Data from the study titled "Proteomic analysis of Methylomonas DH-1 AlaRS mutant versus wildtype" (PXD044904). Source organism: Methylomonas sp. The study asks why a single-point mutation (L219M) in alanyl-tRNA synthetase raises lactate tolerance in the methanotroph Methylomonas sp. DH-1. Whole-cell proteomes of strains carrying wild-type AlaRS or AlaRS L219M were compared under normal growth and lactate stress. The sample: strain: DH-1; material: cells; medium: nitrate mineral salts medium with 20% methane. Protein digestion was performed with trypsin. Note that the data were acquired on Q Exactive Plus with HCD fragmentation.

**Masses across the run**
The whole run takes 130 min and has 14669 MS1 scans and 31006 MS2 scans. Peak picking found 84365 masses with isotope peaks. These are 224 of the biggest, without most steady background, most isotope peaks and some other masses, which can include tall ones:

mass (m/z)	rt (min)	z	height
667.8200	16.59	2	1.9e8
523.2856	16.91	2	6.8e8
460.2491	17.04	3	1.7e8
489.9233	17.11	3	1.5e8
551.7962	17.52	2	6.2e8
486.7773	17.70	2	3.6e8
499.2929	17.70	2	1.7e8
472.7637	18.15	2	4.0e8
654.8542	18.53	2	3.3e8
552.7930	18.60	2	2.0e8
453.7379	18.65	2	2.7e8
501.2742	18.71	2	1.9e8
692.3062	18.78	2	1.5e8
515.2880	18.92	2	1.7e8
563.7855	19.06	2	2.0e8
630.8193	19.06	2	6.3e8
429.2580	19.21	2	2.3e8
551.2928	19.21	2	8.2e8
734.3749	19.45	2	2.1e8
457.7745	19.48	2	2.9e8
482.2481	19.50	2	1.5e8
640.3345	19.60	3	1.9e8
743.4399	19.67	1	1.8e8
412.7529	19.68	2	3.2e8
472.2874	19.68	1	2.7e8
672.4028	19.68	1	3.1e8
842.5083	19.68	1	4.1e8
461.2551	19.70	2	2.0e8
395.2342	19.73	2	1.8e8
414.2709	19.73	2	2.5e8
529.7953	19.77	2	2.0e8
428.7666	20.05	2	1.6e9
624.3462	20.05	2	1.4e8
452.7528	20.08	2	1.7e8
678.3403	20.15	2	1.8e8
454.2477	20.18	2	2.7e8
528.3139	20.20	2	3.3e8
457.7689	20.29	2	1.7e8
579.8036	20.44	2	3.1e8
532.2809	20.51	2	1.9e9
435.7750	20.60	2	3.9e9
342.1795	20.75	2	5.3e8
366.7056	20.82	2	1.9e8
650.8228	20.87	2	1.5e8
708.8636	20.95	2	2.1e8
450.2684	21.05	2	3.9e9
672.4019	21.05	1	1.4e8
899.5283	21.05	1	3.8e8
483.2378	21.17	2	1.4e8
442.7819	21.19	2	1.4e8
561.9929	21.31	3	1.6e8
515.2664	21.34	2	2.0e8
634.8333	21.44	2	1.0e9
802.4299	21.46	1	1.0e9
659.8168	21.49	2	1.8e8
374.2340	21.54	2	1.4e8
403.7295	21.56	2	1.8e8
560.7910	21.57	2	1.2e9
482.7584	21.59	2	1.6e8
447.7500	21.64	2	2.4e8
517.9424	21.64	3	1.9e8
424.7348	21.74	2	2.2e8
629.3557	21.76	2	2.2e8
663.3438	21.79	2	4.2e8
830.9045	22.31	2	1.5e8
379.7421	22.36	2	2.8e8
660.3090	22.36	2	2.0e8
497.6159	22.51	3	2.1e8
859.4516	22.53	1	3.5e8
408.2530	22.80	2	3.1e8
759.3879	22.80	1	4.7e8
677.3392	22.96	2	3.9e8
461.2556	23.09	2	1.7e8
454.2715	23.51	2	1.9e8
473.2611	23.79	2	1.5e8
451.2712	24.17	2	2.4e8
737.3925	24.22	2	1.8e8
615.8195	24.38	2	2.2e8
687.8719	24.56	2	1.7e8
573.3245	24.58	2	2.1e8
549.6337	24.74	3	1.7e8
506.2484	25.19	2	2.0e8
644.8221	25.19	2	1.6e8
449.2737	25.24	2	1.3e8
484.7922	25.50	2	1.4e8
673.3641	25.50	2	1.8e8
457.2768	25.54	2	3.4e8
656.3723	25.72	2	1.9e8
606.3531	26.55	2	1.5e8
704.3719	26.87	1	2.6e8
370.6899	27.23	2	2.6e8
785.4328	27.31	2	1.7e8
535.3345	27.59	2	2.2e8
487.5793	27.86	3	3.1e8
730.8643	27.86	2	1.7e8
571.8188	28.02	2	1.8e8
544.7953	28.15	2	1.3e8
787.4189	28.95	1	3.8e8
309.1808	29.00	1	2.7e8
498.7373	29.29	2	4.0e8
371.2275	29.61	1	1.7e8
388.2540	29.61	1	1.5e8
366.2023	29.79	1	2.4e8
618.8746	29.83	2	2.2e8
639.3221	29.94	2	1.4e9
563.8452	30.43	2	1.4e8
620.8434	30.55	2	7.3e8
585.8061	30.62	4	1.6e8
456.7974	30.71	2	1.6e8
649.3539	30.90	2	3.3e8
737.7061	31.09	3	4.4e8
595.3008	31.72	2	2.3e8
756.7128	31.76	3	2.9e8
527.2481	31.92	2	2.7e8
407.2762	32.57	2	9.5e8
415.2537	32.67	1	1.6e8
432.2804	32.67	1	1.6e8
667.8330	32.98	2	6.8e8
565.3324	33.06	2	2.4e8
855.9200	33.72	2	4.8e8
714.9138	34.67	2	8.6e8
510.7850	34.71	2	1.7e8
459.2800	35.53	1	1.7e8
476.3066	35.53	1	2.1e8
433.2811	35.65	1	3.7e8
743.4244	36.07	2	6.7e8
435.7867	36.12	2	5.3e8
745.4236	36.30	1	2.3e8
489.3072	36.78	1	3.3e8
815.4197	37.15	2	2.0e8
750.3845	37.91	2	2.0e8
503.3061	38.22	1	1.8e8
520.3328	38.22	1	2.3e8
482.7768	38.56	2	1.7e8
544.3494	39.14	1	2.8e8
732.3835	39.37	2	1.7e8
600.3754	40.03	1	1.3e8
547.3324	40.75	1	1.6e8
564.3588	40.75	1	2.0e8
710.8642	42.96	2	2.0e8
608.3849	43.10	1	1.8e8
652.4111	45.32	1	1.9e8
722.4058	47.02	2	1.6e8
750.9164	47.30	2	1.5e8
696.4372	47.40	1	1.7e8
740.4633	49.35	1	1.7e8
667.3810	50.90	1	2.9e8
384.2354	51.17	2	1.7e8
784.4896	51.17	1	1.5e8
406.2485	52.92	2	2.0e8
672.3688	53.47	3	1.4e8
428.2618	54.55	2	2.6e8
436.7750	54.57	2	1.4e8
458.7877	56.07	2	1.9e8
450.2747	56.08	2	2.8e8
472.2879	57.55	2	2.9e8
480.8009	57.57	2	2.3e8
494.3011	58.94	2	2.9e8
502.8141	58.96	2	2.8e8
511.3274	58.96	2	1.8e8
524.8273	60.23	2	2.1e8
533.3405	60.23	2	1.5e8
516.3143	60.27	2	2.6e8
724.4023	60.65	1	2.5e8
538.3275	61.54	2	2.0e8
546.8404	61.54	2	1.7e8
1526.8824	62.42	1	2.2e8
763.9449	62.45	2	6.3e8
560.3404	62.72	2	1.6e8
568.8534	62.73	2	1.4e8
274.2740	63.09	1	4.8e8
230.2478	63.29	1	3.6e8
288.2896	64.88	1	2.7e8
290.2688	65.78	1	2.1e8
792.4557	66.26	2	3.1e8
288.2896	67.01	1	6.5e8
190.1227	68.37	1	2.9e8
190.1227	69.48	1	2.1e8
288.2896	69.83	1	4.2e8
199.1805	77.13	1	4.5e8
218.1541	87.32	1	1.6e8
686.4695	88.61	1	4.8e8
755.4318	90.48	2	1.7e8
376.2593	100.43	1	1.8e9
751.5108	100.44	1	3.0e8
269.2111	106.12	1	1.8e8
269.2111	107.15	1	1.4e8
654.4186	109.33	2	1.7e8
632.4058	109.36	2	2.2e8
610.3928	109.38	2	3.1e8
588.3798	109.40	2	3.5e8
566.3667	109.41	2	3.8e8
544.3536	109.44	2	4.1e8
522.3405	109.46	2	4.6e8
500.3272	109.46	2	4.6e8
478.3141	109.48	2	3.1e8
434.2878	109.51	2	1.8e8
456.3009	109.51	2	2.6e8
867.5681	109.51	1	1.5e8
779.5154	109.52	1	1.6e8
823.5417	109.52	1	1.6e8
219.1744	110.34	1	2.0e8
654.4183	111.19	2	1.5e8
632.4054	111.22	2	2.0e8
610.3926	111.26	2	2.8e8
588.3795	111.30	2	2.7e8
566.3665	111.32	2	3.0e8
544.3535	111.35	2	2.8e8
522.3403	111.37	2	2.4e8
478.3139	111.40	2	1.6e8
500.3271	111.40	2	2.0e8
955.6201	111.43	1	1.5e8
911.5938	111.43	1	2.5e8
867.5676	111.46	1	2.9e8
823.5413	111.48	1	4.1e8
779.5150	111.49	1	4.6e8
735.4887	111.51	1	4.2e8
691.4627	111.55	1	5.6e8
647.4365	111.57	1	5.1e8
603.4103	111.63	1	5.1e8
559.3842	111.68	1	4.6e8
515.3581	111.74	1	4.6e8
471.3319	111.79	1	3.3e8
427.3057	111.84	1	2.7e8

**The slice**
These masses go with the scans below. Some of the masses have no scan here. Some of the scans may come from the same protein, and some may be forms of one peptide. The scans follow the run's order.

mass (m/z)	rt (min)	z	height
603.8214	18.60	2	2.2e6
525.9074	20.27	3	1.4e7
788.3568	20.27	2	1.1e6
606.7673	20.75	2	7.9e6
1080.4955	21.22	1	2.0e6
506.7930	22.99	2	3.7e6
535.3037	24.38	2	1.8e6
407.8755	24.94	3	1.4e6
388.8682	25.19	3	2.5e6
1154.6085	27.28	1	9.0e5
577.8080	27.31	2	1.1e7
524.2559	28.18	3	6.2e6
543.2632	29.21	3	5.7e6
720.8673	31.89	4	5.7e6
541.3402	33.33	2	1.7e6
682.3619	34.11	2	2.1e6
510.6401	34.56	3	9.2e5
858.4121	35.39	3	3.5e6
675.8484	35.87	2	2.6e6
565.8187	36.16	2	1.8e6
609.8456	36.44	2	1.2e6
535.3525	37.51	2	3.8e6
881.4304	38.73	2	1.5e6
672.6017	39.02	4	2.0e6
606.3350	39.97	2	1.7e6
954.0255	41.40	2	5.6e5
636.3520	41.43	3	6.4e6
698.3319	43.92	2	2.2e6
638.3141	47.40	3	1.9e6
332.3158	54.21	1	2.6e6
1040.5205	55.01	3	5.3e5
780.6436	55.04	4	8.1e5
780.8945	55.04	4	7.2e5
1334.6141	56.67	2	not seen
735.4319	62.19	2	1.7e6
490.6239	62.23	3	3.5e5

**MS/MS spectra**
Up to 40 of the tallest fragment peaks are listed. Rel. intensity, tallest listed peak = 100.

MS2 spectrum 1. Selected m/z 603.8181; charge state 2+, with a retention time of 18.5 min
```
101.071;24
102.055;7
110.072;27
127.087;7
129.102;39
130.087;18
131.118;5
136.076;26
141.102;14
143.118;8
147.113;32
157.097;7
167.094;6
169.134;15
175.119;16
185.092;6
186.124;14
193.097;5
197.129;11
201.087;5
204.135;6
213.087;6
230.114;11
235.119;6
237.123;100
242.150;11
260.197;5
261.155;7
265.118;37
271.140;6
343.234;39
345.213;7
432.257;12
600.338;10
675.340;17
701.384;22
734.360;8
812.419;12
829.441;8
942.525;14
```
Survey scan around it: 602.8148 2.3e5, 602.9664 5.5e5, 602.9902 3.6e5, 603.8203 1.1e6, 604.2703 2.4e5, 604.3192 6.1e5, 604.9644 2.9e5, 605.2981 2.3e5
Marked peaks:
101.071  Q immonium
102.055  E immonium
129.102  y1-H2O
130.087  y1-NH3
136.076  Y immonium
147.113  y1
169.134  internal-PV-CO
197.129  internal-PV
201.087  internal-AE
230.114  internal-QT
237.123  a2
242.150  internal-LQ
265.118  b2
343.234  y3
600.338  y6
701.384  y7
812.419  y8-NH3
829.441  y8
942.525  y9
Candidate sequences:
1. TYLQTGAEPVK (prob. 90%)

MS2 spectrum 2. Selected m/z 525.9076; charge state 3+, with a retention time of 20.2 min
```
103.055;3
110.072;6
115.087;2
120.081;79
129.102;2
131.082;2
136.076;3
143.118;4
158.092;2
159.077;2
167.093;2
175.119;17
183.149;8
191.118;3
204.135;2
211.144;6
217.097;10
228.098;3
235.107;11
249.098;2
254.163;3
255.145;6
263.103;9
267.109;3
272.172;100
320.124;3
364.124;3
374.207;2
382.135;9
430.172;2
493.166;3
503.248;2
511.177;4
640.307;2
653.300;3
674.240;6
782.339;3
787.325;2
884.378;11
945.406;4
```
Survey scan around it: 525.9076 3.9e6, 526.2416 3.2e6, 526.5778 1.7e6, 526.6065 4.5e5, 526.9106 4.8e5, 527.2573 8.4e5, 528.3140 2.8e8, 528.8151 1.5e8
Marked peaks:
110.072  H immonium
120.081  F immonium
131.082  internal-GT-CO
136.076  Y immonium
158.092  y1-NH3
159.077  internal-GT
175.119  y1
183.149  internal-PL-CO
211.144  internal-PL
235.107  a2
249.098  internal-EH-H2O
254.163  y2-H2O
255.145  y2-NH3
263.103  b2
267.109  internal-EH
272.172  y2
320.124  b3
364.124  internal-HED-H2O
374.207  internal-PLY
382.135  internal-HED
430.172  internal-YEH
503.248  internal-PLYE
511.177  internal-EHED
640.307  internal-PLYEH
653.300  y5
782.339  y6
945.406  y7
Candidate sequences:
1. FDGTPLYEHEDPR (prob. 95%)

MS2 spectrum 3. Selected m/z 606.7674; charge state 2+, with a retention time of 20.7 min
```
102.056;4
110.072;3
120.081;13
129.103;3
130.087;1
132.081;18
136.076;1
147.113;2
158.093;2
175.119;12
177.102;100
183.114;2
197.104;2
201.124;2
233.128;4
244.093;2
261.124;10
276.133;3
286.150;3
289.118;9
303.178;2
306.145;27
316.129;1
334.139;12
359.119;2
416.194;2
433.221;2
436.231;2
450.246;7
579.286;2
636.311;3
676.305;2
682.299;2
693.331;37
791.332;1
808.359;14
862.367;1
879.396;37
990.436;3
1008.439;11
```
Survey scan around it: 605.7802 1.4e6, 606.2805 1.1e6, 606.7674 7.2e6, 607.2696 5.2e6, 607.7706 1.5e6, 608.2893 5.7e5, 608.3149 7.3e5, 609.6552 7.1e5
Marked peaks:
102.056  E immonium
120.081  F immonium
158.093  y1-NH3
175.119  y1
177.102  a1
244.093  internal-ADG
276.133  internal-FQ
286.150  y2-NH3
303.178  y2
306.145  a2
316.129  b2-H2O
334.139  b2
359.119  internal-DGGE
433.221  y3-NH3
450.246  y3
579.286  y4
636.311  y5
676.305  y6-NH3
693.331  y6
791.332  y7-NH3
808.359  y7
862.367  y8-NH3
879.396  y8
990.436  y9-H2O
1008.439  y9
Candidate sequences:
1. (+57.02)-FEADGGEFQR (prob. 85%)
2. another sequence or form (prob. 15%)

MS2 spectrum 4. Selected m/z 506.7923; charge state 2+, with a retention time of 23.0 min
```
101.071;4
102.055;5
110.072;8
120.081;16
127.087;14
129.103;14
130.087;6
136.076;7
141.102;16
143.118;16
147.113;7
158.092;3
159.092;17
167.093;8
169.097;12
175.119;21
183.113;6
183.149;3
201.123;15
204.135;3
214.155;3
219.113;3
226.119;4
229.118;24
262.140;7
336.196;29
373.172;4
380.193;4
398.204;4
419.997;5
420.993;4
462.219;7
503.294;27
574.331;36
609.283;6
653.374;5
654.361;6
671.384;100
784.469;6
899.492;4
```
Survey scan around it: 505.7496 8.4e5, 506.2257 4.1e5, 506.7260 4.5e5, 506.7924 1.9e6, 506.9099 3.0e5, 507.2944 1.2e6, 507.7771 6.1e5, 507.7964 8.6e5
Marked peaks:
141.102  internal-PA-CO
158.092  y1-NH3
169.097  internal-PA
175.119  y1
201.123  a2
226.119  internal-PAG
229.118  b2
336.196  y7(2+)
398.204  internal-PAGTA
503.294  y5
574.331  y6
653.374  y7-H2O
654.361  y7-NH3
671.384  y7
784.469  y8
899.492  y9
Candidate sequences:
1. LDIPAGTAVR (prob. 99%)

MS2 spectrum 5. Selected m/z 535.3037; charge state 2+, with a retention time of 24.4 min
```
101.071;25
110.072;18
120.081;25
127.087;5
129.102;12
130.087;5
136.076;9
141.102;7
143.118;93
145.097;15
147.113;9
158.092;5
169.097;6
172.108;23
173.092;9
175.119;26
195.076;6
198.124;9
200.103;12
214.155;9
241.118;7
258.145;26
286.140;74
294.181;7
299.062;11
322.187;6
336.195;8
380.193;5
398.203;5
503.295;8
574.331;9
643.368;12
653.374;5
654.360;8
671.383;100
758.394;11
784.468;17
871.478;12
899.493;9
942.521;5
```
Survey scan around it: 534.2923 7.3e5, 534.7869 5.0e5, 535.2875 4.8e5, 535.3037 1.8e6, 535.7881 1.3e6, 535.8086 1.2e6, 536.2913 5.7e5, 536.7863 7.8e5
Relative to scan 4, this peptide measures about 57.02 Da heavier. Shared peaks include that scan's y1, y5, y6, y7, y7(2+), y8 and y9. Shifted by that mass: scan 4's b2 to 286.140.
Marked peaks:
141.102  internal-PA-CO
143.118  a1
145.097  internal-TA-CO
158.092  y1-NH3
169.097  internal-PA
173.092  internal-TA
175.119  y1
258.145  a2
286.140  b2
336.195  y7(2+)
398.203  internal-PAGTA
503.295  y5
574.331  y6
653.374  y7-H2O
654.360  y7-NH3
671.383  y7
784.468  y8
899.493  y9
Candidate sequences:
1. (+57.02)-LDIPAGTAVR (prob. 85%)
2. another sequence or form (prob. 15%)

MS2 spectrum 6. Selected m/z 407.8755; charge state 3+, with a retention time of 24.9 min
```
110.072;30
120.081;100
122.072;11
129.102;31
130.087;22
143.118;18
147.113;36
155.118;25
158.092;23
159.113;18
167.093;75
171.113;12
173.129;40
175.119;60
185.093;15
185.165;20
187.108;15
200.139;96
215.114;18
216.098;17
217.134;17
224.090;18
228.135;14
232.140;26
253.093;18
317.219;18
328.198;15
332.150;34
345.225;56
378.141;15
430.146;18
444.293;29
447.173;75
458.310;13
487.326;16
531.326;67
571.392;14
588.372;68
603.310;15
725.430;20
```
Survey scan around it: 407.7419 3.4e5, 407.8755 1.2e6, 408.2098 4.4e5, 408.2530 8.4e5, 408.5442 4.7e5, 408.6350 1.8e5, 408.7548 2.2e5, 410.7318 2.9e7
Marked peaks:
110.072  H immonium
120.081  F immonium
143.118  internal-LG-CO
158.092  y1-NH3
159.113  internal-SV-CO
167.093  a1
171.113  internal-LG
175.119  y1
187.108  internal-SV
215.114  y2-NH3
224.090  b3(2+)
232.140  y2
253.093  internal-HD
328.198  y3-NH3
332.150  b2
345.225  y3
444.293  y4
447.173  b3
531.326  y5
Candidate sequences:
1. (+57.02)-HHDPFSVLGR (prob. 55%)
2. HH(+57.02)DPFSVLGR (prob. 10%)
3. H(+57.02)HDPFSVLGR (prob. 10%)
4. another sequence or form (prob. 25%)
The doubt is over which residue is modified.

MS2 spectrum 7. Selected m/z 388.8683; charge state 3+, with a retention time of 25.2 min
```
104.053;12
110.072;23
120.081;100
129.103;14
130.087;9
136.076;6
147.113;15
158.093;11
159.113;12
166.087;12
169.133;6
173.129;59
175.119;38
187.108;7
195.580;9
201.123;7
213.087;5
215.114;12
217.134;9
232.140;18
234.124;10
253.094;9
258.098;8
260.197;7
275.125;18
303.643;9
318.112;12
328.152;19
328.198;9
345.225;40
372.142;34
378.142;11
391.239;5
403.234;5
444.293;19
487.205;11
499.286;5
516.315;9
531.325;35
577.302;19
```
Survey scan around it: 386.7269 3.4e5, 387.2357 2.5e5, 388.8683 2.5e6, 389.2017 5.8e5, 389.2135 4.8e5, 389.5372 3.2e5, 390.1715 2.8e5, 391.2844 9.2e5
Marked peaks:
110.072  H immonium
120.081  F immonium
158.093  y1-NH3
159.113  internal-SV-CO
175.119  y1
187.108  internal-SV
195.580  b3(2+)
213.087  internal-DP
215.114  y2-NH3
232.140  y2
253.094  internal-HD
275.125  b2
328.198  y3-NH3
345.225  y3
372.142  b3-H2O
444.293  y4
487.205  b4
531.325  y5
Candidate sequences:
1. HHDPFSVLGR (prob. 99%)

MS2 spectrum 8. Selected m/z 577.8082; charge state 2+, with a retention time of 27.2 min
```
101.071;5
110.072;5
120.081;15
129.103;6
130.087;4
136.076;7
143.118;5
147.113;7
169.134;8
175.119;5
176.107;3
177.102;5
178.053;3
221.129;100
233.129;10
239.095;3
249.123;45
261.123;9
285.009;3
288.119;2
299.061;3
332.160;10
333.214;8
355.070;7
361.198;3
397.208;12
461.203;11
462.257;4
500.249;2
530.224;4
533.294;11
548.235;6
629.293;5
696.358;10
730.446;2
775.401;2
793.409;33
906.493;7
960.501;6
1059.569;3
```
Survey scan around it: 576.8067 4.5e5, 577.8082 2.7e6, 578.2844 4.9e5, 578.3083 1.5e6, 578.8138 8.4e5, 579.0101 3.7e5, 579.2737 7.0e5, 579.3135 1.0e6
Marked peaks:
120.081  F immonium
129.103  y1-H2O
130.087  y1-NH3
136.076  Y immonium
147.113  y1
221.129  a2
233.129  internal-PY-CO
249.123  b2
261.123  internal-PY
288.119  internal-AES
332.160  internal-PYA
333.214  y3
397.208  y7(2+)
461.203  internal-PYAE
462.257  y4
533.294  y5
548.235  internal-PYAES
696.358  y6
775.401  y7-H2O
793.409  y7
906.493  y8
Candidate sequences:
1. TFLPYAESVK (prob. 99%)

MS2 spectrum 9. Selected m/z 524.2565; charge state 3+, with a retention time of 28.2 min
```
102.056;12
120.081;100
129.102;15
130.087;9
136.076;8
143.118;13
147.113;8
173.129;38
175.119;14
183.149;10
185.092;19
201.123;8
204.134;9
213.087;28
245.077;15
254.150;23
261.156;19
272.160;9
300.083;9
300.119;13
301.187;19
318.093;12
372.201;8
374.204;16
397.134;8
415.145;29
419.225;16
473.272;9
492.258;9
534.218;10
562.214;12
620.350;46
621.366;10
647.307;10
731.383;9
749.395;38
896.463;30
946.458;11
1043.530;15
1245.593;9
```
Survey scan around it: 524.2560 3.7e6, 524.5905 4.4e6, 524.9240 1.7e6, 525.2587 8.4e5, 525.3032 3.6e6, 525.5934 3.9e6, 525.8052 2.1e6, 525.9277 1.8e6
Marked peaks:
102.056  E immonium
120.081  F immonium
129.102  y1-H2O
130.087  y1-NH3
136.076  Y immonium
147.113  y1
183.149  a2
185.092  internal-PD-CO
204.134  y2
213.087  internal-PD
300.083  internal-DSD-H2O
300.119  internal-PDS
301.187  y3
318.093  internal-DSD
415.145  internal-PDSD
562.214  internal-PDSDF
620.350  y5
731.383  y6-H2O
749.395  y6
896.463  y7
1043.530  y8
1245.593  y10
Candidate sequences:
1. IPDSDFFEYRPGK (prob. 99%)

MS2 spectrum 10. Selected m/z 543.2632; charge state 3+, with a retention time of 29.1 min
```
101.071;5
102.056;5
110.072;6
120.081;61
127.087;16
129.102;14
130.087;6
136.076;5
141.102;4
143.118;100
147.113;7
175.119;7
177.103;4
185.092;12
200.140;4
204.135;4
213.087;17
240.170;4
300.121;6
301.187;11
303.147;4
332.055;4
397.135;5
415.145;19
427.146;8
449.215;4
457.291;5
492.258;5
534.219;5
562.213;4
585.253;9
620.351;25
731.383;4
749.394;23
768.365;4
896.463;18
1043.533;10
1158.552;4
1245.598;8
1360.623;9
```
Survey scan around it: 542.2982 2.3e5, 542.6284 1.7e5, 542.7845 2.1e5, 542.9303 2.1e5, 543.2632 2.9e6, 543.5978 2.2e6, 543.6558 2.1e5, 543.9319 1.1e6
Against scan 9, this peptide measures about 57.02 Da heavier. The peaks in common include that scan's y1, y2, y3, y5, y6, y7, y8 and y10.
Marked peaks:
102.056  E immonium
120.081  F immonium
129.102  y1-H2O
130.087  y1-NH3
136.076  Y immonium
143.118  a1
147.113  y1
185.092  internal-PD-CO
204.135  y2
213.087  internal-PD
240.170  a2
300.121  internal-PDS
301.187  y3
415.145  internal-PDSD
449.215  internal-EYR
457.291  y4
562.213  internal-PDSDF
585.253  b5
620.351  y5
731.383  y6-H2O
749.394  y6
896.463  y7
1043.533  y8
1158.552  y9
1245.598  y10
1360.623  y11
Candidate sequences:
1. (+57.02)-IPDSDFFEYRPGK (prob. 70%)
2. another sequence or form (prob. 30%)

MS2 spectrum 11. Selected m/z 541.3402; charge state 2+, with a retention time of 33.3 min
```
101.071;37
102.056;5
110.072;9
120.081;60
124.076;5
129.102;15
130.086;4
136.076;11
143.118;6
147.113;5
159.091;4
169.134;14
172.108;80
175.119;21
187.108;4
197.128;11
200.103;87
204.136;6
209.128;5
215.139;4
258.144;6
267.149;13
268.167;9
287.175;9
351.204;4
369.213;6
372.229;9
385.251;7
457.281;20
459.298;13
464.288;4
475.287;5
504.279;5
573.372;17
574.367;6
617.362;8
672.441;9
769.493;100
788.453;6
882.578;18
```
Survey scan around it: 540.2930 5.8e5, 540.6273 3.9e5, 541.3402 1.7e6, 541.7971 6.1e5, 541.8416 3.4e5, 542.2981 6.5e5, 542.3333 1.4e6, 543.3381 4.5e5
Marked peaks:
101.071  a1
169.134  internal-PV-CO
172.108  a2
175.119  y1
197.128  internal-PV
200.103  b2
215.139  internal-TI
268.167  internal-PVA
369.213  internal-PVAT
385.251  y7(2+)
573.372  y5
672.441  y6
769.493  y7
882.578  y8
Candidate sequences:
1. (+57.02)-AALPVATILR (prob. 65%)
2. another sequence or form (prob. 35%)

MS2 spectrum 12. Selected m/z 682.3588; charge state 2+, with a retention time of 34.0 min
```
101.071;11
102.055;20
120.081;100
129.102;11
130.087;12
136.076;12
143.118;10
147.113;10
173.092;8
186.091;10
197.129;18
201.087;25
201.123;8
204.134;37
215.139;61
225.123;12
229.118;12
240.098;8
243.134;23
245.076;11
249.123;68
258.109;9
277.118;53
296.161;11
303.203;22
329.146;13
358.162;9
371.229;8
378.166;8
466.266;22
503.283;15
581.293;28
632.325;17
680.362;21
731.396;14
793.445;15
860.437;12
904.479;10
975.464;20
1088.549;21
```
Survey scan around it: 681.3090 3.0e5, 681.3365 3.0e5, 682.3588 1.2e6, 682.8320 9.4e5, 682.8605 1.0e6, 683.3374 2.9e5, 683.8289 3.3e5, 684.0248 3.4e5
Marked peaks: no assignments
Candidate sequences: none found

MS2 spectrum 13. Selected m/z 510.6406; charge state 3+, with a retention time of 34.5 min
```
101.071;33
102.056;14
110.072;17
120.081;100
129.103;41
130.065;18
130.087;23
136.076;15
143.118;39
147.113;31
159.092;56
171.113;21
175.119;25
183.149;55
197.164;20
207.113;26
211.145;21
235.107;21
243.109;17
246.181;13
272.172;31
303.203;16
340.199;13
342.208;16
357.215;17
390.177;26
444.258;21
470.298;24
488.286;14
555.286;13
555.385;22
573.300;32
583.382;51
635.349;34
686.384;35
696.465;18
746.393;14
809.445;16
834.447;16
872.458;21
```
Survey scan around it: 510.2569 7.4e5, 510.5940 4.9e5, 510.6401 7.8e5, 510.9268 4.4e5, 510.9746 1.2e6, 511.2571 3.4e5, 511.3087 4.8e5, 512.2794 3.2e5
Marked peaks:
101.071  Q immonium
120.081  F immonium
129.103  y1-H2O
130.087  y1-NH3
147.113  y1
246.181  y2
357.215  b3
390.177  internal-QFN
470.298  b4
488.286  y4
555.385  a5
583.382  b5
635.349  y5
696.465  b6
834.447  y7
Candidate sequences:
1. KLDLLIAQFNQVK (prob. 99%)

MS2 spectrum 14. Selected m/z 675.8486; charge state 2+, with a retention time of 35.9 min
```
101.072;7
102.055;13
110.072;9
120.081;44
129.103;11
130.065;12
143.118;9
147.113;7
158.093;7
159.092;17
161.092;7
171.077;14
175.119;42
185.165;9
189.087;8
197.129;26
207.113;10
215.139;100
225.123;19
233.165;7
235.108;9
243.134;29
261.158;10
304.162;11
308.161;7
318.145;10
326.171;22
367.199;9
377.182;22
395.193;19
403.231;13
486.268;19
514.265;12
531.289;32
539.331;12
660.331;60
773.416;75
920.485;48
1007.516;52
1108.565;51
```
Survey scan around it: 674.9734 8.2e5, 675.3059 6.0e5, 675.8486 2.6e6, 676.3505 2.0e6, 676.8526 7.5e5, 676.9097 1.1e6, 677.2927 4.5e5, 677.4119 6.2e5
Marked peaks:
101.072  Q immonium
102.055  a1
120.081  F immonium
158.093  y1-NH3
161.092  internal-TS-CO
171.077  internal-TS-H2O
175.119  y1
189.087  internal-TS
207.113  internal-SF-CO
215.139  a2
225.123  b2-H2O
233.165  internal-FL-CO
235.108  internal-SF
243.134  b2
261.158  internal-FL
304.162  y2
326.171  b3-H2O
403.231  y3
514.265  y4-NH3
531.289  y4
660.331  y5
773.416  y6
920.485  y7
1007.516  y8
1108.565  y9
Candidate sequences:
1. ELTSFLEQVER (prob. 99%)

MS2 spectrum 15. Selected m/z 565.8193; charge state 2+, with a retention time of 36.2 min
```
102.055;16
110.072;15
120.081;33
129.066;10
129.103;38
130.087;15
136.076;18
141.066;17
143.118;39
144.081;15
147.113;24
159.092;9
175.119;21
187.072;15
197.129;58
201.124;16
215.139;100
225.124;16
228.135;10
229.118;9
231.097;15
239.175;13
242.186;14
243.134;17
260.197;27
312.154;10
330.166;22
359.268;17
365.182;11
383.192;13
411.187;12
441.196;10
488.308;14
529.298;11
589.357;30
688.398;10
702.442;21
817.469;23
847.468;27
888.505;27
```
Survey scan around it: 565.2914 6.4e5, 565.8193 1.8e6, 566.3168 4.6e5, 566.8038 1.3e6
Marked peaks:
102.055  a1
129.103  y1-H2O
130.087  y1-NH3
147.113  y1
187.072  internal-AD
201.124  internal-DL-CO
215.139  a2
225.124  b2-H2O
229.118  internal-DL
231.097  internal-TE
242.186  y2-H2O
243.134  b2
260.197  y2
312.154  internal-DLT-H2O
330.166  internal-DLT
359.268  y3
411.187  b4-H2O
488.308  y4
589.357  y5
702.442  y6
817.469  y7
888.505  y8
Candidate sequences:
1. ELADLTEVLK (prob. 99%)

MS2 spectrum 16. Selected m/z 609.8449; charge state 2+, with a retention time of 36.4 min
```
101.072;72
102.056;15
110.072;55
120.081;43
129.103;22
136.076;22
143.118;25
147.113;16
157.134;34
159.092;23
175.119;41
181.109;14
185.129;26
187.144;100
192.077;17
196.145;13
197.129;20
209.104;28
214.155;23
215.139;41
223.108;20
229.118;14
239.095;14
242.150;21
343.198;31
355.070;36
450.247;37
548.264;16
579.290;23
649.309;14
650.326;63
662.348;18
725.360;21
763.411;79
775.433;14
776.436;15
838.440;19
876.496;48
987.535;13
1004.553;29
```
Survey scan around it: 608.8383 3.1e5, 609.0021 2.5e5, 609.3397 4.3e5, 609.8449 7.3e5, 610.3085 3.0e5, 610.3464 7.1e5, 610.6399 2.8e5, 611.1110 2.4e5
Marked peaks:
101.072  Q immonium
102.056  E immonium
120.081  F immonium
157.134  internal-LA-CO
175.119  y1
185.129  internal-LA
187.144  a2
197.129  b2-H2O
214.155  internal-LQ-CO
215.139  b2
242.150  internal-LQ
343.198  b3
450.247  y4
579.290  y5
650.326  y6
763.411  y7
876.496  y8
987.535  y9-NH3
1004.553  y9
Candidate sequences:
1. TLQILAEAGFR (prob. 99%)

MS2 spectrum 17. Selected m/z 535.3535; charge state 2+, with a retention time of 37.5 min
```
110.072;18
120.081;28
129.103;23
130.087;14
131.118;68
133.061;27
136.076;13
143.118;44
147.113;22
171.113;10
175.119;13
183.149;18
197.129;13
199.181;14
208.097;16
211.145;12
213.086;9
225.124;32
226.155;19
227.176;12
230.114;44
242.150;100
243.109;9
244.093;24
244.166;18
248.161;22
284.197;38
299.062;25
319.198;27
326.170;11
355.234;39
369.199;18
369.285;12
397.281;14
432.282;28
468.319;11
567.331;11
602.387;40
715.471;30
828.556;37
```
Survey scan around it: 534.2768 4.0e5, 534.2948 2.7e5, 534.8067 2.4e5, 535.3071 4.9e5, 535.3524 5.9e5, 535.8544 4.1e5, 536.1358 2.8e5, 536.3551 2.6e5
Marked peaks:
129.103  y1-H2O
130.087  y1-NH3
143.118  internal-IG-CO
147.113  y1
171.113  internal-IG
199.181  internal-LI-CO
225.124  b2-NH3
227.176  internal-LI
242.150  b2
248.161  y2
284.197  internal-LIG
319.198  y3
355.234  b3
397.281  internal-LIGI
432.282  y4
468.319  b4
602.387  y6
715.471  y7
828.556  y8
Candidate sequences:
1. LQLIGILATK (prob. 99%)

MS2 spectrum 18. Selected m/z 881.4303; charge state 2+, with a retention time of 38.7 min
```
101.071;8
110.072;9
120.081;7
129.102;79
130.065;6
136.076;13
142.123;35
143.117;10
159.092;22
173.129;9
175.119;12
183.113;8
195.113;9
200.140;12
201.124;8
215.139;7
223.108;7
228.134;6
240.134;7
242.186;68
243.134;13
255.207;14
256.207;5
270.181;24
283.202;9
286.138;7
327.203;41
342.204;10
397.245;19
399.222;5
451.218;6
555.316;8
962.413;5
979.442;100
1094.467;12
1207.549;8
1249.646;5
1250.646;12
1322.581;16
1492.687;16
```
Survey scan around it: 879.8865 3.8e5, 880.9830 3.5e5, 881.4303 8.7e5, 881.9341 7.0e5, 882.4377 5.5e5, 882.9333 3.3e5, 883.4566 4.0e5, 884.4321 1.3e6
Marked peaks:
101.071  Q immonium
120.081  F immonium
129.102  a1
175.119  y1
242.186  a2
270.181  b2
286.138  internal-GID
327.203  b3
342.204  internal-IDI
399.222  internal-LGID
555.316  b5
962.413  y8-NH3
979.442  y8
1094.467  y9
1207.549  y10
1322.581  y11
1492.687  y13
Candidate sequences:
1. (+57.02)-VLGIDIDPQC(+57.02)NFSAR (prob. 70%)
2. another sequence or form (prob. 30%)

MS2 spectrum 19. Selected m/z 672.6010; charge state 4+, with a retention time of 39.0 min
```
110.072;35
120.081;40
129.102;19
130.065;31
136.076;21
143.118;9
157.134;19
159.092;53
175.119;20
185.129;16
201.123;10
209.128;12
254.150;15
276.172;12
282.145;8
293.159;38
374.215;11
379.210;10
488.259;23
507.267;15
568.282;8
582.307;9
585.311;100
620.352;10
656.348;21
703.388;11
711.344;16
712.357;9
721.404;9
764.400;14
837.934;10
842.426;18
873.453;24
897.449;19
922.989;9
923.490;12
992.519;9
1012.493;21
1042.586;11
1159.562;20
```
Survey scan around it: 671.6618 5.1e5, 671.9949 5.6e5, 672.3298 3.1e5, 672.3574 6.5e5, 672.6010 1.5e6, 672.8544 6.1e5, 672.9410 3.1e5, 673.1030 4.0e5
Marked peaks:
110.072  H immonium
120.081  F immonium
143.118  a2
159.092  W immonium
175.119  y1
201.123  internal-TV
293.159  y5(2+)
374.215  y3
379.210  b4
488.259  y4
507.267  b5
568.282  y5-NH3
585.311  y5
620.352  b6
656.348  y6
703.388  b7-H2O
721.404  b7
764.400  b15(2+)
837.934  b16(2+)
842.426  y7
873.453  b17(2+)
922.989  b18(2+)
923.490  b18(2+) iso1
992.519  b10
Candidate sequences:
1. LGAHQLTVDGIEGVHFAVWAPNAQR via the M+1 peak (prob. 99%)

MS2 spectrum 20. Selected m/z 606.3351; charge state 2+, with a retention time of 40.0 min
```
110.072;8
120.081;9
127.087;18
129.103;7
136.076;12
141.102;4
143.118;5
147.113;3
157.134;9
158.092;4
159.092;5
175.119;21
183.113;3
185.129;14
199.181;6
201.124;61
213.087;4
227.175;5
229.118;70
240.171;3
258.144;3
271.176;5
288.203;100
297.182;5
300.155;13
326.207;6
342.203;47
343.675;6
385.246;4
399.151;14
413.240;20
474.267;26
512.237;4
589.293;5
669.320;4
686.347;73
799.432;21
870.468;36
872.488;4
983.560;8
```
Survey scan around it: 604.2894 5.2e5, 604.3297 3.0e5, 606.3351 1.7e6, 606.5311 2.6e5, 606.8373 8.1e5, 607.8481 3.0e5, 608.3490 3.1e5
Marked peaks:
157.134  internal-LA-CO
158.092  y1-NH3
175.119  y1
185.129  internal-LA
199.181  internal-LL-CO
201.124  a2
213.087  internal-PD
227.175  internal-LL
229.118  b2
271.176  y2-NH3
288.203  y2
300.155  internal-ADI
342.203  b3
343.675  y6(2+)
385.246  a4
399.151  internal-PDAD
413.240  b4
474.267  y4
512.237  internal-PDADI
589.293  y5
669.320  y6-NH3
686.347  y6
799.432  y7
870.468  y8
983.560  y9
Candidate sequences:
1. DLLALPDADIR (prob. 99%)

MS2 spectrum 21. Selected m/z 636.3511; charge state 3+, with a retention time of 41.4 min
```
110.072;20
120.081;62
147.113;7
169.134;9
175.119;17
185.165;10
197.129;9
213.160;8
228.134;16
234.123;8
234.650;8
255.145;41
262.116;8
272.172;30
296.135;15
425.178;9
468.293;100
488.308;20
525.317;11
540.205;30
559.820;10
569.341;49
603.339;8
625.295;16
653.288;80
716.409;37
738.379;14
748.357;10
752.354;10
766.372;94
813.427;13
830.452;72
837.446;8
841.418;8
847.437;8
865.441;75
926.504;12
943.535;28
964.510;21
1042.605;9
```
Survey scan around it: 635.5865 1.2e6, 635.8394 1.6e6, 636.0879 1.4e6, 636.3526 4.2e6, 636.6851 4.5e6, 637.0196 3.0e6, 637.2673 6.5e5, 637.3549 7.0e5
Marked peaks:
110.072  H immonium
120.081  F immonium
169.134  internal-PV-CO
175.119  y1
185.165  internal-IV-CO
197.129  internal-PV
213.160  internal-IV
228.134  internal-LN
234.123  internal-NF-CO
234.650  y4(2+)
255.145  y2-NH3
262.116  internal-NF
272.172  y2
296.135  b3
425.178  b4
468.293  y4
540.205  b5
569.341  y5
625.295  a6
653.288  b6
716.409  y6
738.379  a7
748.357  b7-H2O
766.372  b7
813.427  y7-NH3
830.452  y7
837.446  a8
847.437  b8-H2O
865.441  b8
926.504  y8-NH3
943.535  y8
964.510  b9
1042.605  y9
Candidate sequences:
1. SAHEDLIVVLNFTPVPR (prob. 99%)

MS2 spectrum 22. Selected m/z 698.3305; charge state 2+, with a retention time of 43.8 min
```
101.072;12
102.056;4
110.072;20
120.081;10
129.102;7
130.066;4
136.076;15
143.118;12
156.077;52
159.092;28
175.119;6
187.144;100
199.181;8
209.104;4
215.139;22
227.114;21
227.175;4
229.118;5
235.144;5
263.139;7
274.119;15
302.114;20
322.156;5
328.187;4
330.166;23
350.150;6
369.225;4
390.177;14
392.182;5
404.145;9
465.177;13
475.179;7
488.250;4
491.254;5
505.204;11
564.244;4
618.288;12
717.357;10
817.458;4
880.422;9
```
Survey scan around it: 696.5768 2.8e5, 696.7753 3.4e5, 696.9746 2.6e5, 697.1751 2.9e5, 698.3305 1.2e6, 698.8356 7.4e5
Marked peaks:
110.072  H immonium
136.076  Y immonium
156.077  y1
159.092  W immonium
187.144  a2
209.104  y2-H2O
215.139  b2
227.114  y2
229.118  internal-LD
235.144  internal-YV-CO
263.139  internal-YV
274.119  internal-DW-CO
302.114  internal-DW
322.156  internal-WY-CO
328.187  internal-VLD
330.166  b3
350.150  internal-WY
390.177  y3
392.182  internal-LDY
465.177  internal-DWY
491.254  internal-YVLD
505.204  y4
564.244  internal-DWYV
618.288  y5
717.357  y6
880.422  y7
Candidate sequences:
1. TLDWYVLDYAH (prob. 99%)

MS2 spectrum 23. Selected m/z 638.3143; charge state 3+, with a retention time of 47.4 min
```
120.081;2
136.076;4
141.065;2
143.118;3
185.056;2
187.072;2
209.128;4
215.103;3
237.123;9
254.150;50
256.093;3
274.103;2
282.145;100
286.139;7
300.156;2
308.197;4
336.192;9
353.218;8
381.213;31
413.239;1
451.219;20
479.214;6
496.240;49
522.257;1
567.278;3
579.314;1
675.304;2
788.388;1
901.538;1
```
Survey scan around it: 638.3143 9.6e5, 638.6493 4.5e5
Marked peaks:
120.081  F immonium
136.076  Y immonium
143.118  a1
282.145  b2-H2O
300.156  b2
413.239  b3
675.304  y6
788.388  y7
Candidate sequences:
1. (+57.02)-IELTTFAEYLDNAEAR (prob. 40%)
2. another sequence or form (prob. 60%)

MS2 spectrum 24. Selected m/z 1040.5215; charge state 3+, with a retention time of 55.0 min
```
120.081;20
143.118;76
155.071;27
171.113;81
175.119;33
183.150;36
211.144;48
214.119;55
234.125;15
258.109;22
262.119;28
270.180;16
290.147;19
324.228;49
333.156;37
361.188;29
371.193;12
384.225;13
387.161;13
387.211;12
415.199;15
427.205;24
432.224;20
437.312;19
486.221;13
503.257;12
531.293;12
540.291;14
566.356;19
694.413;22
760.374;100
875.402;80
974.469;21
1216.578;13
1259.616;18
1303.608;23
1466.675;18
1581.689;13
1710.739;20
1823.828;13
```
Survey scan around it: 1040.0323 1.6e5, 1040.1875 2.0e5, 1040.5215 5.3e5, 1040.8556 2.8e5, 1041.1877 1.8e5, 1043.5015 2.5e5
Marked peaks:
120.081  F immonium
143.118  a2
171.113  b2
175.119  y1
183.150  internal-PI-CO
211.144  internal-PI
214.119  internal-VN
234.125  internal-NF-CO
258.109  internal-EQ
262.119  internal-NF
270.180  b3
290.147  y2
324.228  internal-PIL
333.156  internal-NFA
361.188  internal-VNF
371.193  internal-LEQ
384.225  b4
427.205  y3
432.224  internal-VNFA
437.312  internal-PILL
486.221  internal-QIED
531.293  b5
540.291  y4
566.356  internal-PILLE
694.413  internal-PILLEQ
760.374  y6
875.402  y7
974.469  y8
1216.578  y10
1303.608  y11
1466.675  y12
1581.689  y13
1710.739  y14
1823.828  y15
Candidate sequences:
1. AVVNFAPILLEQIEDYSNQVN(+0.98)GYLHDR via the M+1 peak (prob. 90%)

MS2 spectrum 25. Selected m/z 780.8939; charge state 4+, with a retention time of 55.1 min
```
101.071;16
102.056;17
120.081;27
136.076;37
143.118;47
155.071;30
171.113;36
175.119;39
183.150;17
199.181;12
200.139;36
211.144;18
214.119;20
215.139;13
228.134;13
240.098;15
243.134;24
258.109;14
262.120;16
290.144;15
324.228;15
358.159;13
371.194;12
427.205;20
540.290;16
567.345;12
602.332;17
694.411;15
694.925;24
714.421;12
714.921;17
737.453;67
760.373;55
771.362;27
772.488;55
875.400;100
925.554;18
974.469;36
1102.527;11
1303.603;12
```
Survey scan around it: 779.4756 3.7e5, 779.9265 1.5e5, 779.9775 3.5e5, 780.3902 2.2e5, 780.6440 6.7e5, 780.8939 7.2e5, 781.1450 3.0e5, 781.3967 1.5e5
Marked peaks:
101.071  Q immonium
102.056  E immonium
120.081  F immonium
136.076  Y immonium
143.118  a2
171.113  b2
175.119  y1
183.150  internal-PI-CO
200.139  internal-QV-CO
211.144  internal-PI
214.119  internal-VN
215.139  internal-LE-CO
228.134  internal-QV
240.098  internal-EQ-H2O
243.134  internal-LE
258.109  internal-EQ
262.120  internal-NF
290.144  y2
324.228  internal-PIL
358.159  internal-IED
371.194  internal-LEQ
427.205  y3
540.290  y4
602.332  b6
694.411  internal-PILLEQ
760.373  y6
875.400  y7
925.554  b9
974.469  y8
1102.527  y9
1303.603  y11
Candidate sequences:
1. AVVNFAPILLEQIEDYSNQVN(+0.98)GYLHDR via the M+2 peak (prob. 90%)

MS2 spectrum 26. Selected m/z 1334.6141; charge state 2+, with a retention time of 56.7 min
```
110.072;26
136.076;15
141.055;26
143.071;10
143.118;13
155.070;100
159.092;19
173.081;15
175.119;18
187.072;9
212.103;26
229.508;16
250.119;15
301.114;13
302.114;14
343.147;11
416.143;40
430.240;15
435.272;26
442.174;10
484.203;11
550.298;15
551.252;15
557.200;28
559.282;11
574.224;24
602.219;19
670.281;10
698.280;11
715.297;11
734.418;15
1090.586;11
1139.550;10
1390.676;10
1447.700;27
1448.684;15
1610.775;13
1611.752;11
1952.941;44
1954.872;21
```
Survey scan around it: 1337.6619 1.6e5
Marked peaks:
136.076  Y immonium
159.092  W immonium
175.119  y1
187.072  b2
212.103  internal-PN
301.114  b3
302.114  internal-DW
416.143  b4
435.272  y3
550.298  y4
574.224  a5
602.219  b5
698.280  b6-NH3
715.297  b6
734.418  y6
1090.586  y9
1390.676  y12
1447.700  y13
1610.775  y14
1952.941  y17
Candidate sequences:
1. DANDWIPNMYGGNENLEAIDFLR via the M+1 peak (prob. 99%)

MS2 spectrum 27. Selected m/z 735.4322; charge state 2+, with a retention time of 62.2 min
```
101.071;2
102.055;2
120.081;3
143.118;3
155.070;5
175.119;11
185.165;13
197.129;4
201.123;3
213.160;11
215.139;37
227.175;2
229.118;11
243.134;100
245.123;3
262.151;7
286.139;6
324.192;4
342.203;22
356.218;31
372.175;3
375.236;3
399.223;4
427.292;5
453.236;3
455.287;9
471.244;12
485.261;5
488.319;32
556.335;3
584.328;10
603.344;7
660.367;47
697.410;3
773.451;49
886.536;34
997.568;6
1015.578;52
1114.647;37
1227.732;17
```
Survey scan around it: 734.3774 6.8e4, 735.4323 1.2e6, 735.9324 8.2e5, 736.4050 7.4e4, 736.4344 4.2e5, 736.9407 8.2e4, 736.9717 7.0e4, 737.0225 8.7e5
Marked peaks:
102.055  E immonium
175.119  y1
185.165  internal-IV-CO
201.123  internal-LS
213.160  internal-IV
215.139  a2
227.175  internal-II
229.118  internal-VE
243.134  b2
245.123  y2-NH3
262.151  y2
286.139  internal-IGD
324.192  internal-EIV-H2O
342.203  internal-EIV
356.218  b3
375.236  y3
399.223  internal-IIGD
427.292  a4
455.287  b4
471.244  internal-EIVE
488.319  y4
556.335  a5
584.328  b5
603.344  y5
660.367  y6
697.410  b6
773.451  y7
886.536  y8
997.568  y9-H2O
1015.578  y9
1114.647  y10
1227.732  y11
Candidate sequences:
1. IEIVEIIGDLLSR (prob. 99%)

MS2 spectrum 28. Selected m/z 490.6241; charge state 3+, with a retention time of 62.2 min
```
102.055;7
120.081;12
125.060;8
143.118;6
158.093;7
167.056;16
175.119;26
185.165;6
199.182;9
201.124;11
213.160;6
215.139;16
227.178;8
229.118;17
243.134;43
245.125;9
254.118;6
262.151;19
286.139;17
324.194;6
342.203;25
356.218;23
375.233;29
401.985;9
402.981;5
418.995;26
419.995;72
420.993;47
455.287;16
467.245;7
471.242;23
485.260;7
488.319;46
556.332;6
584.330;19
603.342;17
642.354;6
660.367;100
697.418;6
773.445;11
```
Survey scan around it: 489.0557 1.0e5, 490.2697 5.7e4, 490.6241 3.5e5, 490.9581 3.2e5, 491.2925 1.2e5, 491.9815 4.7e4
Same neutral mass as scan 27, in a different charge state and at about the same time. Recurring here: scan 27's b6, y1, y2, y3, y4, y5, y6 and y7.
Marked peaks:
102.055  E immonium
158.093  y1-NH3
175.119  y1
185.165  internal-IV-CO
199.182  internal-II-CO
201.124  internal-LS
213.160  internal-IV
215.139  a2
227.178  internal-II
229.118  internal-VE
243.134  b2
245.125  y2-NH3
262.151  y2
286.139  internal-IGD
324.194  internal-EIV-H2O
342.203  internal-EIV
356.218  b3
375.233  y3
455.287  b4
471.242  internal-EIVE
488.319  y4
556.332  a5
584.330  b5
603.342  y5
642.354  y6-H2O
660.367  y6
697.418  b6
773.445  y7
Candidate sequences:
1. IEIVEIIGDLLSR (prob. 99%)

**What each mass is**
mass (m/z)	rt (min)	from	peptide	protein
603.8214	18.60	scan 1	TYLQTGAEPVK	ABC transporter ATP-binding protein (A0A291IMK2)
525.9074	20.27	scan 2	FDGTPLYEHEDPR	glgB
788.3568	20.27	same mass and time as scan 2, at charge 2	FDGTPLYEHEDPR	glgB
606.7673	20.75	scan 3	(+57.02)-FEADGGEFQR	glgB
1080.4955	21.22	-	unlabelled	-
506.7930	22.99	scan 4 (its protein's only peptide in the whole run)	LDIPAGTAVR	ureB (rests on one peptide)
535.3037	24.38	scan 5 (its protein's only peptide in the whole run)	(+57.02)-LDIPAGTAVR	ureB (rests on one peptide)
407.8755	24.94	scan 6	(+57.02)-HHDPFSVLGR (uncertain)	glgB, if the peptide is right
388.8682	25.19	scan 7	HHDPFSVLGR	glgB
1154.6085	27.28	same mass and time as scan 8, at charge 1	TFLPYAESVK	glgB
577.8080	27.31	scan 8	TFLPYAESVK	glgB
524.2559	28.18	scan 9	IPDSDFFEYRPGK	glgB
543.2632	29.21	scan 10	(+57.02)-IPDSDFFEYRPGK (uncertain)	glgB, if the peptide is right
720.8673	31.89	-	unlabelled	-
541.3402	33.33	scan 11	(+57.02)-AALPVATILR (uncertain)	DUF2130 domain-containing protein (A0AA91DDA2), if the peptide is right
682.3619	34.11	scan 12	unlabelled	-
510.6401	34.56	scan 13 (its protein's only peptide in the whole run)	KLDLLIAQFNQVK	TIGR02449 family protein (A0A177NRS7) (rests on one peptide)
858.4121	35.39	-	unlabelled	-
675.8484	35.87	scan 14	ELTSFLEQVER	AAA domain-containing protein (A0A177NL55)
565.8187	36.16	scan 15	ELADLTEVLK	DUF2130 domain-containing protein (A0AA91DDA2)
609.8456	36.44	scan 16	TLQILAEAGFR	Glycoside hydrolase (A0A177NPI8)
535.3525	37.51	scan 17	LQLIGILATK	AAA domain-containing protein (A0A177NL55)
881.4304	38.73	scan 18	(+57.02)-VLGIDIDPQC(+57.02)NFSAR (uncertain)	AAA domain-containing protein (A0A177NL55), if the peptide is right
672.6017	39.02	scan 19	LGAHQLTVDGIEGVHFAVWAPNAQR via the M+1 peak	glgB
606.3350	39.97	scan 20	DLLALPDADIR	a variant or close relative of ABC transporter ATP-binding protein (A0A291IMK2)
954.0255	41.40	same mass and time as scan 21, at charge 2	SAHEDLIVVLNFTPVPR	glgB
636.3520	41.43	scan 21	SAHEDLIVVLNFTPVPR	glgB
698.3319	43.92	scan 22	TLDWYVLDYAH	glgB
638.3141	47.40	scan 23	(+57.02)-IELTTFAEYLDNAEAR (only a guess)	Glycoside hydrolase (A0A177NPI8), if the peptide is right
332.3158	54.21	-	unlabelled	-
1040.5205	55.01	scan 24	AVVNFAPILLEQIEDYSNQVN(+0.98)GYLHDR via the M+1 peak	Glycoside hydrolase (A0A177NPI8)
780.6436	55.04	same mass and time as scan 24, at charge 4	AVVNFAPILLEQIEDYSNQVN(+0.98)GYLHDR via the M+1 peak	Glycoside hydrolase (A0A177NPI8)
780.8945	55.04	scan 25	AVVNFAPILLEQIEDYSNQVN(+0.98)GYLHDR via the M+2 peak	Glycoside hydrolase (A0A177NPI8)
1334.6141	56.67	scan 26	DANDWIPNMYGGNENLEAIDFLR via the M+1 peak	glgB
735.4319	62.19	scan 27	IEIVEIIGDLLSR	Glycoside hydrolase (A0A177NPI8)
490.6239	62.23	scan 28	IEIVEIIGDLLSR	Glycoside hydrolase (A0A177NPI8)

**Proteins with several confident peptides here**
- Scans 1 and 20: 2 peptides of ABC transporter ATP-binding protein (A1356_10775, A0A291IMK2, Methylomonas koyamae) or of its close relatives.
- Scans 2, 3, 7, 8, 9, 19, 21, 22 and 26: 9 peptides of 1,4-alpha-glucan branching enzyme GlgB (glgB, A0AA91DFP3, Methylomonas koyamae). These scans cover residues 22-31, 42-74, 126-150, 356-368, 423-445, 588-598 and 648-664 of its 726 residues. Scans 6 and 10 may belong here too.
- Scans 14 and 17: 2 peptides of AAA domain-containing protein (A1507_09650, A0A177NL55, Methylomonas koyamae). These scans cover residues 126-136 and 218-227 of its 302 residues. Scan 18 may belong here too.
- Scans 16, 24, 25, 27 and 28: 3 peptides of Glycoside hydrolase (A1507_00145, A0A177NPI8, Methylomonas koyamae). These scans cover residues 55-81, 190-202 and 292-302 of its 563 residues. Scan 23 may belong here too.